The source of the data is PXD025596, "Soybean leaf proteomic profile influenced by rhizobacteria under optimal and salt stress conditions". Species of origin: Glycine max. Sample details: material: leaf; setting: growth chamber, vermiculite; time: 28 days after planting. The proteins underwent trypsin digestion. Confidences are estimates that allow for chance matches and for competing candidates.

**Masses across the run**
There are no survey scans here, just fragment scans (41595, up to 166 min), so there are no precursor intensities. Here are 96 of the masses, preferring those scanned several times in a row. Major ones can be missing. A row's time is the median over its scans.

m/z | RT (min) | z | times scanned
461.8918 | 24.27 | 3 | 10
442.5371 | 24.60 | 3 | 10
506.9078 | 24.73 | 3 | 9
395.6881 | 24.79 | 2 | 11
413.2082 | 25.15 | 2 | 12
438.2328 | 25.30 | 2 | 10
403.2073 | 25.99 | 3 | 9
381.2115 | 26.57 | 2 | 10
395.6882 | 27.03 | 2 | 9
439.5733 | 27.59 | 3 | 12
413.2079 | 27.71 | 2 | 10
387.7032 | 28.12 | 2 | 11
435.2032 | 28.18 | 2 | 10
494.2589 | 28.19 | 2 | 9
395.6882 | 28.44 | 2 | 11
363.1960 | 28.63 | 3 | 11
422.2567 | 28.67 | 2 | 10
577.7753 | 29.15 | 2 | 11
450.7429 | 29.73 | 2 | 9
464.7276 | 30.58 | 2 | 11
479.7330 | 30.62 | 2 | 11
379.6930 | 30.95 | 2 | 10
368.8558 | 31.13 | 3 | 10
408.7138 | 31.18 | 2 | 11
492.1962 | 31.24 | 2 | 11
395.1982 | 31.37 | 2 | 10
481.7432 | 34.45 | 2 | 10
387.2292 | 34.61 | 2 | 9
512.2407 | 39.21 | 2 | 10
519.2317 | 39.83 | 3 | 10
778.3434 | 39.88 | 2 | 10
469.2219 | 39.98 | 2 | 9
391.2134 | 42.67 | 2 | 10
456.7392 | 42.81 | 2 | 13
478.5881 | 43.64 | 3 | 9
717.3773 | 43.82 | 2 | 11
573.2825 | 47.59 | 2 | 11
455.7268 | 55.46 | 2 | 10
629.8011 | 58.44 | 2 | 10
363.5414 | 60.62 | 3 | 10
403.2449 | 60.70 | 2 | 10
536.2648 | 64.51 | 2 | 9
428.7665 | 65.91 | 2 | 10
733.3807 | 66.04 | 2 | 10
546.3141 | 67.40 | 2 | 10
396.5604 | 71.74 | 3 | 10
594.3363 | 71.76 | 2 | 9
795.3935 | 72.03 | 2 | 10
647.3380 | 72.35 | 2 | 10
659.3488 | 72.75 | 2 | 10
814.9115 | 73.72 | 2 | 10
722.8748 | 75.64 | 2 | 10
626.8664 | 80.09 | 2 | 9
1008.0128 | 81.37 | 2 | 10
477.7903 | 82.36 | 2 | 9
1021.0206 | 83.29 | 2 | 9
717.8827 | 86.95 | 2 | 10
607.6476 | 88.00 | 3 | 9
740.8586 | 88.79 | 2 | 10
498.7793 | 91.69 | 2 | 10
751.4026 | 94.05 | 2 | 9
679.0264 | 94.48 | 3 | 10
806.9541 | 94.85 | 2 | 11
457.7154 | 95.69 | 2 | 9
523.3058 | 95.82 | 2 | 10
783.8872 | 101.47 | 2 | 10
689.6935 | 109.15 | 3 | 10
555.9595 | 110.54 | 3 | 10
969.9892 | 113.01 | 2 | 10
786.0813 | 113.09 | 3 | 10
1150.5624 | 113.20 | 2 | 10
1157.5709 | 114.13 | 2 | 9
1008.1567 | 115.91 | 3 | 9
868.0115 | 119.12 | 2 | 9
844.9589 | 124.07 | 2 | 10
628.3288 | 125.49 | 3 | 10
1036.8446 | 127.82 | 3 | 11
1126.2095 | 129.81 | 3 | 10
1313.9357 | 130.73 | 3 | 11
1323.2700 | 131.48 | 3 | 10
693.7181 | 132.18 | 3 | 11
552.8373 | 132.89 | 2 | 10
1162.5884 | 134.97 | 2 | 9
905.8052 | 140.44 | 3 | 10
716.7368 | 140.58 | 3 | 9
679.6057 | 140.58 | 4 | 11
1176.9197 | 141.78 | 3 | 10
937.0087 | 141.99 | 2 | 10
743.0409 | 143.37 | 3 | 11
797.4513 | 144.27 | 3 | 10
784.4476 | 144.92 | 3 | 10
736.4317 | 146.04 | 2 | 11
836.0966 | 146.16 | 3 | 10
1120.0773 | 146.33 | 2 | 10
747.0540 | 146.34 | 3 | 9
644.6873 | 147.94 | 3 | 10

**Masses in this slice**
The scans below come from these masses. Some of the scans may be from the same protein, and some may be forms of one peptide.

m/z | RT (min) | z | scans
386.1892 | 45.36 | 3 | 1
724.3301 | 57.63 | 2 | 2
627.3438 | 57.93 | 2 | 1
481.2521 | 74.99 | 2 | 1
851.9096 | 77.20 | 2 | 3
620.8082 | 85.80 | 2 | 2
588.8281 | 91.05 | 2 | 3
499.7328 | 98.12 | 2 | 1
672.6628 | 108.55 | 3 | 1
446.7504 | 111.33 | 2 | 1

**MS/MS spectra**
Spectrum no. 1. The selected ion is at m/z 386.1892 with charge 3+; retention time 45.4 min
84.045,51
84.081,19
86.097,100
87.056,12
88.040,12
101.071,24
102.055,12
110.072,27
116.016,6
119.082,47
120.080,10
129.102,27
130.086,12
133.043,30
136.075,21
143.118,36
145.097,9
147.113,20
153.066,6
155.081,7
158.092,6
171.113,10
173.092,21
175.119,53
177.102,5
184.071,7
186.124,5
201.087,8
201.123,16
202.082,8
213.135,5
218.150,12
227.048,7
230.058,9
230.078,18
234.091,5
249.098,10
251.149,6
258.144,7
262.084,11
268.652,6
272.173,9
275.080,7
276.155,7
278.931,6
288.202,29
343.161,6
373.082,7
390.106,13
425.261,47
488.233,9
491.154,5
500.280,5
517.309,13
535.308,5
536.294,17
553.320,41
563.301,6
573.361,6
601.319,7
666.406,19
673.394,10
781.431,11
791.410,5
Candidate peptides:
#1 TC(+57.02)NDIQHLR | 99%
Source protein: Dual specificity protein phosphatase 4 (LOC100786287, I1LCP2)
Ion assignments:
Imm-L/I: 86.097
y1+: 175.119
Imm-Q-NH3: 84.045
y3+: 425.261
y4+: 553.320
Imm-C(cam): 133.043
y2+: 288.202
Imm-H: 110.072
Imm-Q: 101.071
y5+: 666.406
y4-NH3+: 536.294
int. C(+57.02)ND: 390.106
Imm-N: 87.056
Imm-D: 88.040
y6+: 781.431
b2+: 262.084
y4-NH3++: 268.652
y1-NH3+: 158.092
int. NDI: 343.161
a2+: 234.091
y4-H2O+: 535.308
y3++: 213.135
b4+: 491.154

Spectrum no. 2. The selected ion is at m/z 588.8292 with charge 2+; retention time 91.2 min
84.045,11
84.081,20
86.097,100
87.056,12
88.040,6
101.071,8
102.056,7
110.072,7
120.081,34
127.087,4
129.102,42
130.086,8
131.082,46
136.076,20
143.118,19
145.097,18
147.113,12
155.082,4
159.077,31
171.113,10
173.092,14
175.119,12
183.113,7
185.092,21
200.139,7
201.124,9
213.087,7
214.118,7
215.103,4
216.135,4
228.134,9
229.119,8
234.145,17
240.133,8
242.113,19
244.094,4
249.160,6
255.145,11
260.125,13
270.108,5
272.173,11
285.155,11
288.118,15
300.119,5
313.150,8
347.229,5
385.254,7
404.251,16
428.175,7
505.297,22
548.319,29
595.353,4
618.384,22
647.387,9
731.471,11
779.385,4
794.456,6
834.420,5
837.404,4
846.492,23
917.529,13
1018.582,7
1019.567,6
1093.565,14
Candidate peptides:
#1 SATADILTGLSK | 99%
Source protein: Dual specificity protein phosphatase 4 (LOC100786287, I1LCP2)
Ion assignments:
Imm-L/I: 86.097
a2+: 131.082
y1-H2O+: 129.102
b2+: 159.077
y8+: 846.492
y6+: 618.384
y5+: 505.297
Imm-K-NH3: 84.081
int. GL-CO: 143.118
b3-H2O+: 242.113
int. AT-CO: 145.097
y2+: 234.145
y4+: 404.251
int. TAD: 288.118
int. AT: 173.092
b3+: 260.125
y9+: 917.529
y1+: 147.113
y7+: 731.471
int. GL: 171.113
int. LS: 201.124
y1-NH3+: 130.086
b4-H2O+: 313.150
int. DI: 229.119
y10+: 1018.582
b5-H2O+: 428.175
int. LS-H2O: 183.113
Imm-D: 88.040
y3+: 347.229
int. TAD-H2O: 270.108
y2-H2O+: 216.135
int. AT-H2O: 155.082

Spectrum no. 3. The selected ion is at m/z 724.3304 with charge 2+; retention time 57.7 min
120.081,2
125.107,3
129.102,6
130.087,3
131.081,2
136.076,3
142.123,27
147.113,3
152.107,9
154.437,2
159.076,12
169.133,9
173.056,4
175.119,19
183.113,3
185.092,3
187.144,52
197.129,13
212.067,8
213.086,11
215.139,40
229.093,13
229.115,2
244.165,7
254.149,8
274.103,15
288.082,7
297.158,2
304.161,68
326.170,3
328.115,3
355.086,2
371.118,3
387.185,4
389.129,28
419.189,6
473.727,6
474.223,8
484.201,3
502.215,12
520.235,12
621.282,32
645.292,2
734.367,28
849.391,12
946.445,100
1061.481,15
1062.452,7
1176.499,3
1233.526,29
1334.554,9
Candidate peptides:
#1 LTGDDPDLTTDER | 99%
Source protein: a variant or close relative of Dual specificity protein phosphatase 4 (LOC100786287, I1LCP2)
Ion assignments:
y8+: 946.445
y2+: 304.161
a2+: 187.144
b2+: 215.139
y5+: 621.282
y11+: 1233.526
y6+: 734.367
int. TGDD: 389.129
y1+: 175.119
int. TGD: 274.103
y9+: 1061.481
b2-H2O+: 197.129
b5+: 502.215
int. TG: 159.076
y4+: 520.235
y7+: 849.391
int. DP: 213.086
b3-H2O+: 254.149
int. GDD: 288.082
a3+: 244.165
y3+: 419.189
y8++: 473.727
int. GD: 173.056
b4+: 387.185
b5-H2O+: 484.201
int. DP-CO: 185.092
y10+: 1176.499
int. PDL: 326.170
int. DDP: 328.115
int. TG-CO: 131.081

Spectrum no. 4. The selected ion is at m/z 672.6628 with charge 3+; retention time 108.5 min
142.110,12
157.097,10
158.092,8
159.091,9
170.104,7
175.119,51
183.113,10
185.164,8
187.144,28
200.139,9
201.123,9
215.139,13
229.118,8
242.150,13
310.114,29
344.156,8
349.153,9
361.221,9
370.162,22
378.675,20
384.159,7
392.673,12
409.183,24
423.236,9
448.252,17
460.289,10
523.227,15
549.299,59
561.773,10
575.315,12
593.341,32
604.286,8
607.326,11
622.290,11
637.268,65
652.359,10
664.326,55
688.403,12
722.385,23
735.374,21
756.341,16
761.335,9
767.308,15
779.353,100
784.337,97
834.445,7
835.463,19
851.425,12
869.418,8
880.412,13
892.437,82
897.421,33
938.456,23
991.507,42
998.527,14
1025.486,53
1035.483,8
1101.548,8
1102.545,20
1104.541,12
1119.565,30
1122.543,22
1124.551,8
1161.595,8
Candidate peptides:
#1 DGHVNNFIQVLDDTSSVR | 99%
Source protein: Dual specificity protein phosphatase 4 (LOC100786287, I1LCP2)
Ion assignments:
y7+: 779.353
b7+: 784.337
y8+: 892.437
b6+: 637.268
y5+: 549.299
y6+: 664.326
b9+: 1025.486
y1+: 175.119
y9+: 991.507
b8+: 897.421
y10+: 1119.565
b3+: 310.114
b4+: 409.183
y10-NH3+: 1102.545
y4+: 448.252
a7+: 756.341
b7-NH3+: 767.308
b5+: 523.227
int. IQ: 242.150
b7++: 392.673
y7-H2O+: 761.335
int. LD-CO: 201.123
y3+: 361.221
y10-H2O+: 1101.548
b10+: 1124.551
int. LD: 229.118
y1-NH3+: 158.092
b7-NH3++: 384.159

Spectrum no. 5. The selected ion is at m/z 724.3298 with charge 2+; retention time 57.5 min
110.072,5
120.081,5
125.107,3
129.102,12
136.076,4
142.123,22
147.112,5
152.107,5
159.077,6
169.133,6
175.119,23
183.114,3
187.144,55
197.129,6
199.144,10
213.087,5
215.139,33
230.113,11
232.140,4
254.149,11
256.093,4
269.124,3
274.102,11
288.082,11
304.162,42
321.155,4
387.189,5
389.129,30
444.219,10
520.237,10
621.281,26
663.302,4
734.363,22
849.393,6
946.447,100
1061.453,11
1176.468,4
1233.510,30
Same precursor as scan 3 and at about the same time. Shared peaks include that scan's y1+, y2+, y4+, y5+, y6+, y7+, y8+ and y11+.
Candidate peptides:
#1 LTGDDPDLTTDER | 99%
Source protein: a variant or close relative of Dual specificity protein phosphatase 4 (LOC100786287, I1LCP2)
Ion assignments:
y8+: 946.447
a2+: 187.144
y2+: 304.162
b2+: 215.139
int. TGDD: 389.129
y11+: 1233.510
y5+: 621.281
y1+: 175.119
y6+: 734.363
int. TGD: 274.102
int. GDD: 288.082
b3-H2O+: 254.149
y4+: 520.237
int. TG: 159.077
y7+: 849.393
b2-H2O+: 197.129
int. DP: 213.087
b4+: 387.189
int. TGD-H2O: 256.093

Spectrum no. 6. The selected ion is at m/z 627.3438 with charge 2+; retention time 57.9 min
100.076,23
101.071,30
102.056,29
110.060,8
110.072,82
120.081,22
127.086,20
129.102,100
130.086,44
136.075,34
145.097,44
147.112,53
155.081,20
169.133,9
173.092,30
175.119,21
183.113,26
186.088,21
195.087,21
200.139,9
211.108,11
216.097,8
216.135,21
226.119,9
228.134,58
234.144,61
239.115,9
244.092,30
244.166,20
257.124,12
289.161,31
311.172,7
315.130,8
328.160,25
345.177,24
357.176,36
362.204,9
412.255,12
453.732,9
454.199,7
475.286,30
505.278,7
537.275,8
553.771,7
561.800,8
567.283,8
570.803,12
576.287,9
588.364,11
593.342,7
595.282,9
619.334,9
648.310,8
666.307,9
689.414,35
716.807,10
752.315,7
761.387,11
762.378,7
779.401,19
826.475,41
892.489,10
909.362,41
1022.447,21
Candidate peptides:
#1 LNEAHTLLQSK | 99%
Source protein: Dual specificity protein phosphatase 4 (LOC100786287, I1LCP2)
Ion assignments:
y1-H2O+: 129.102
Imm-H: 110.072
y2+: 234.144
b2+: 228.134
y1+: 147.112
y1-NH3+: 130.086
y7+: 826.475
b3+: 357.176
y6+: 689.414
Imm-Q: 101.071
y4+: 475.286
int. NE: 244.092
Imm-E: 102.056
y3-NH3+: 345.177
y2-H2O+: 216.135
b7+: 779.401
y10++: 570.803
b2-NH3+: 211.108
y5+: 588.364
b7-H2O+: 761.387
b8+: 892.489
y3+: 362.204
a2+: 200.139
int. HT: 239.115
int. QS: 216.097
y10-H2O++: 561.800
b6-H2O+: 648.310
int. NEA: 315.130
b7-NH3+: 762.378

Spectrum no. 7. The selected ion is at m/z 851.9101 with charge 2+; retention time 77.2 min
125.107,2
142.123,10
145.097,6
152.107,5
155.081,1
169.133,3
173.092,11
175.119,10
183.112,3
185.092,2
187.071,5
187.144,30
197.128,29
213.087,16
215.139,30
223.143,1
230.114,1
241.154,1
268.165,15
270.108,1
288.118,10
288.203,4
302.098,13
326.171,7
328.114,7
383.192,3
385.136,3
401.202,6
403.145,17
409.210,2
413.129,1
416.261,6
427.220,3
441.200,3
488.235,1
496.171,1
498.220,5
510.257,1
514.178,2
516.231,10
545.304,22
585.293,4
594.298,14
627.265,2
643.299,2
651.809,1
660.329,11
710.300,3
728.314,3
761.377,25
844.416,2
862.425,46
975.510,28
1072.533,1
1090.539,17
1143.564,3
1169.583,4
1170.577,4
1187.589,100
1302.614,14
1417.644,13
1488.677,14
Candidate peptides:
#1 LTADDPDLTTDEQLR | 99%
Source protein: Dual specificity protein phosphatase 4 (LOC100786287, I1LCP2)
Ion assignments:
y10+: 1187.589
y7+: 862.425
a2+: 187.144
b2+: 215.139
b2-H2O+: 197.128
y8+: 975.510
y6+: 761.377
y4+: 545.304
y9+: 1090.539
int. TADD: 403.145
int. DP: 213.087
b3-H2O+: 268.165
y10++: 594.298
y11+: 1302.614
y13+: 1488.677
int. ADD: 302.098
y12+: 1417.644
y5+: 660.329
int. TA: 173.092
y1+: 175.119
b5+: 516.231
int. TAD: 288.118
int. PDL: 326.171
int. DDP: 328.114
b4+: 401.202
int. TA-CO: 145.097
y3+: 416.261
b5-H2O+: 498.220
int. AD: 187.071
y10-H2O+ 13C: 1170.577
y10-H2O++: 585.293
y2+: 288.203
y10-H2O+: 1169.583
b7+: 728.314
int. DPDL: 441.200
int. PDLT: 427.220
b4-H2O+: 383.192
b7-H2O+: 710.300
y7-H2O+: 844.416
y5-NH3+: 643.299
int. DP-CO: 185.092
int. TA-H2O: 155.081
y11++: 651.809
a5+: 488.235
int. TAD-H2O: 270.108
y9-H2O+: 1072.533

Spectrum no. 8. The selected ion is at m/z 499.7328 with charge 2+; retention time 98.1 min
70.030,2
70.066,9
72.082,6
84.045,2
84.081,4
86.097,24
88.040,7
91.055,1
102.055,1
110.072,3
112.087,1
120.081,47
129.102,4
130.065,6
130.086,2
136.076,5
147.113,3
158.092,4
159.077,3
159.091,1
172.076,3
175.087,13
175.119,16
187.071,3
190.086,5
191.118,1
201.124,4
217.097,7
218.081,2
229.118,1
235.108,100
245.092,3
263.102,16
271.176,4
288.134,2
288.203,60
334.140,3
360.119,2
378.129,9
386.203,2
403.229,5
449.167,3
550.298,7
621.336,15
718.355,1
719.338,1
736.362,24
Candidate peptides:
#1 DFDAFDLR | 99%
Source protein: Dual specificity protein phosphatase 4 (LOC100786287, I1LCP2)
Ion assignments:
a2+: 235.108
y2+: 288.203
Imm-F: 120.081
y6+: 736.362
Imm-L/I: 86.097
b2+: 263.102
y1+: 175.119
y5+: 621.336
b3+: 378.129
a1+: 88.040
y4+: 550.298
y3+: 403.229
y2-NH3+: 271.176
int. DL-CO: 201.124
y1-NH3+: 158.092
b2-H2O+: 245.092
int. DA: 187.071
b4+: 449.167
int. DA-CO: 159.077
int. FDA: 334.140
y3-NH3+: 386.203
b3-H2O+: 360.119
int. DL: 229.118
y6-H2O+: 718.355
Imm-R-NH3: 112.087
y6-NH3+: 719.338

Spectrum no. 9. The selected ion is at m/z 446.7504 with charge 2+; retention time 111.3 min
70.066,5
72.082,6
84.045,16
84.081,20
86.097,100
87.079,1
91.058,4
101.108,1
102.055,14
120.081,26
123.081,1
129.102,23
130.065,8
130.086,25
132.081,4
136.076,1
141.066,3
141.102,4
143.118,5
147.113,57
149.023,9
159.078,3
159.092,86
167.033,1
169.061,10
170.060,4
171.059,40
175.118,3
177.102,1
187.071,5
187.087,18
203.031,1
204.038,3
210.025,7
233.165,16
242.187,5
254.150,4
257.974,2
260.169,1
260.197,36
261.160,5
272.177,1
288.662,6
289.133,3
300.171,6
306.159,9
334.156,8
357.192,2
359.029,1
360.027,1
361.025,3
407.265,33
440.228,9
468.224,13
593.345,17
Candidate peptides:
#1 EGLWFLK | 85%
Source protein: Dual specificity protein phosphatase 4 (LOC100786287, I1LCP2)
Ion assignments:
Imm-L/I: 86.097
Imm-W: 159.092
y1+: 147.113
y2+: 260.197
y3+: 407.265
Imm-F: 120.081
y1-NH3+: 130.086
y1-H2O+: 129.102
Imm-K-NH3: 84.081
y4+: 593.345
int. FL-CO: 233.165
Imm-E-H2O: 84.045
a1+: 102.055
b4-H2O+: 468.224
b2-H2O+: 169.061
int. WF-CO: 306.159
int. WF: 334.156
int. LW: 300.171
y4-NH3++: 288.662
y2-H2O+: 242.187
b2+: 187.071
int. FL: 261.160
a2+: 159.078
int. GLW: 357.192
int. LW-CO: 272.177
Imm-K: 101.108

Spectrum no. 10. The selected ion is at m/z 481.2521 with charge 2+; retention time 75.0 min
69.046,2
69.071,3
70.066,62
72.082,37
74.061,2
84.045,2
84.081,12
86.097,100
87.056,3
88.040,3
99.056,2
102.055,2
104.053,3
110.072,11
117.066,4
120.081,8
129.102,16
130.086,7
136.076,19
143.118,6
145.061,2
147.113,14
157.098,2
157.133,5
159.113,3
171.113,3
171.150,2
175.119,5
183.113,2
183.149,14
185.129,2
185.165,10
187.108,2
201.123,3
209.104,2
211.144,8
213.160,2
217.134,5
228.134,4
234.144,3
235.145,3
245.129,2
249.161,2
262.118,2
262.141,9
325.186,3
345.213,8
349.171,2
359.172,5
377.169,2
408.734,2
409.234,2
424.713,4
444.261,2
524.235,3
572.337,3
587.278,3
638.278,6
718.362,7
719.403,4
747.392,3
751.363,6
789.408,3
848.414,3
Candidate peptides:
#1 IPLNFDDK | 99%
Source protein: Dual specificity protein phosphatase 4 (LOC100786287, I1LCP2)
Ion assignments:
Imm-L/I: 86.097
Imm-P: 70.066
y1-H2O+: 129.102
y1+: 147.113
a2+: 183.149
Imm-K-NH3: 84.081
y2+: 262.141
Imm-F: 120.081
b2+: 211.144
y1-NH3+: 130.086
y5+: 638.278
y6+: 751.363
y7++: 424.713
int. LN: 228.134
y4+: 524.235
y7+: 848.414
int. PLN: 325.186
Imm-N: 87.056
Imm-D: 88.040
y3+: 377.169
int. NF: 262.118

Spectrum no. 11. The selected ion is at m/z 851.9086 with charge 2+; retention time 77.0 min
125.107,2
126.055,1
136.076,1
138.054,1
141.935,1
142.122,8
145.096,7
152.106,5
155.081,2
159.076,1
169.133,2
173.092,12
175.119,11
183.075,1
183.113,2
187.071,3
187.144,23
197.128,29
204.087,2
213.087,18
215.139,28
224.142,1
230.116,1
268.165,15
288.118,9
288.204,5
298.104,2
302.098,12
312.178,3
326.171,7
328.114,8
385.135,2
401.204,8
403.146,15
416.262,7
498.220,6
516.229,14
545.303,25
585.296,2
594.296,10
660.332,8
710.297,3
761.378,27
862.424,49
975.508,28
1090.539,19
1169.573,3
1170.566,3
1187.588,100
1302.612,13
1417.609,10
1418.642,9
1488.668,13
The same precursor as scan 7 and at about the same time. Recurring here: scan 7's y6+, y7+, y8+, y9+, y10+, y10++, y11+ and y13+.
Candidate peptides:
#1 LTADDPDLTTDEQLR | 99%
Source protein: Dual specificity protein phosphatase 4 (LOC100786287, I1LCP2)
Ion assignments:
y10+: 1187.588
y7+: 862.424
b2-H2O+: 197.128
y8+: 975.508
b2+: 215.139
y6+: 761.378
y4+: 545.303
a2+: 187.144
y9+: 1090.539
int. DP: 213.087
int. TADD: 403.146
b3-H2O+: 268.165
b5+: 516.229
y11+: 1302.612
y13+: 1488.668
int. ADD: 302.098
int. TA: 173.092
y1+: 175.119
y10++: 594.296
int. TAD: 288.118
b4+: 401.204
y5+: 660.332
int. DDP: 328.114
y3+: 416.262
int. PDL: 326.171
int. TA-CO: 145.096
b5-H2O+: 498.220
y2+: 288.204
y10-NH3+: 1170.566
int. AD: 187.071
b7-H2O+: 710.297
y10-H2O+: 1169.573
y10-H2O++: 585.296
int. TA-H2O: 155.081
int. AD-CO: 159.076

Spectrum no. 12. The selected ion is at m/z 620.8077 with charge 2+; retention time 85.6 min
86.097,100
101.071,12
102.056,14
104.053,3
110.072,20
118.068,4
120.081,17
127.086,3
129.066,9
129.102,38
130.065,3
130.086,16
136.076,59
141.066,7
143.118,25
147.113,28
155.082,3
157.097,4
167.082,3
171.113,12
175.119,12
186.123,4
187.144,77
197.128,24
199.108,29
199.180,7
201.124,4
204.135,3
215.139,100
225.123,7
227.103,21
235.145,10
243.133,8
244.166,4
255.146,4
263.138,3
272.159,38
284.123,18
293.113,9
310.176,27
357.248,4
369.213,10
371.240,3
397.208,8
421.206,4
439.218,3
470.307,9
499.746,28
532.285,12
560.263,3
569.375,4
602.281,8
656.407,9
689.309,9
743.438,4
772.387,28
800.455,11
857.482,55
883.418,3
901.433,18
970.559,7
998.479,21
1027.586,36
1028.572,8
Candidate peptides:
#1 ELPEGLYEYK | 99%
Source protein: Dual specificity protein phosphatase 4 (LOC100786287, I1LCP2)
Ion assignments:
a2+: 215.139
Imm-L/I: 86.097
Imm-Y: 136.076
y1-H2O+: 129.102
int. PE-CO: 199.108
y1+: 147.113
y6+: 772.387
y8++: 499.746
y2+: 310.176
int. GL-CO: 143.118
int. PE: 227.103
y8+: 998.479
y7+: 901.433
int. PEG: 284.123
y1-NH3+: 130.086
a1+: 102.056
int. GL: 171.113
int. YE: 293.113
int. PEGLYE: 689.309
y4+: 602.281
b2+: 243.133
int. LPEG: 397.208
b2-H2O+: 225.123
y3-H2O+: 421.206
y3+: 439.218
y7-H2O+: 883.418

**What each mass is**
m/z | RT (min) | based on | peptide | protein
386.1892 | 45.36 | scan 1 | TC(+57.02)NDIQHLR | Dual specificity protein phosphatase 4 (I1LCP2)
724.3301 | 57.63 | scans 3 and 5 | LTGDDPDLTTDER | a variant or close relative of Dual specificity protein phosphatase 4 (I1LCP2)
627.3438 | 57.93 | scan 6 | LNEAHTLLQSK | Dual specificity protein phosphatase 4 (I1LCP2)
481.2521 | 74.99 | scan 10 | IPLNFDDK | Dual specificity protein phosphatase 4 (I1LCP2)
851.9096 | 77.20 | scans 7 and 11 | LTADDPDLTTDEQLR | Dual specificity protein phosphatase 4 (I1LCP2)
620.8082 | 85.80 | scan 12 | ELPEGLYEYK | Dual specificity protein phosphatase 4 (I1LCP2)
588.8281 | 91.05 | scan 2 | SATADILTGLSK | Dual specificity protein phosphatase 4 (I1LCP2)
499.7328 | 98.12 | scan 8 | DFDAFDLR | Dual specificity protein phosphatase 4 (I1LCP2)
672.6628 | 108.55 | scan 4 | DGHVNNFIQVLDDTSSVR | Dual specificity protein phosphatase 4 (I1LCP2)
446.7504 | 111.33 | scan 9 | EGLWFLK | Dual specificity protein phosphatase 4 (I1LCP2)

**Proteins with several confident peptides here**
- Scans 1, 2, 3, 4, 5, 6, 7, 8, 9, 10, 11 and 12: 10 peptides of Dual specificity protein phosphatase 4 (LOC100786287, I1LCP2) or of its close relatives.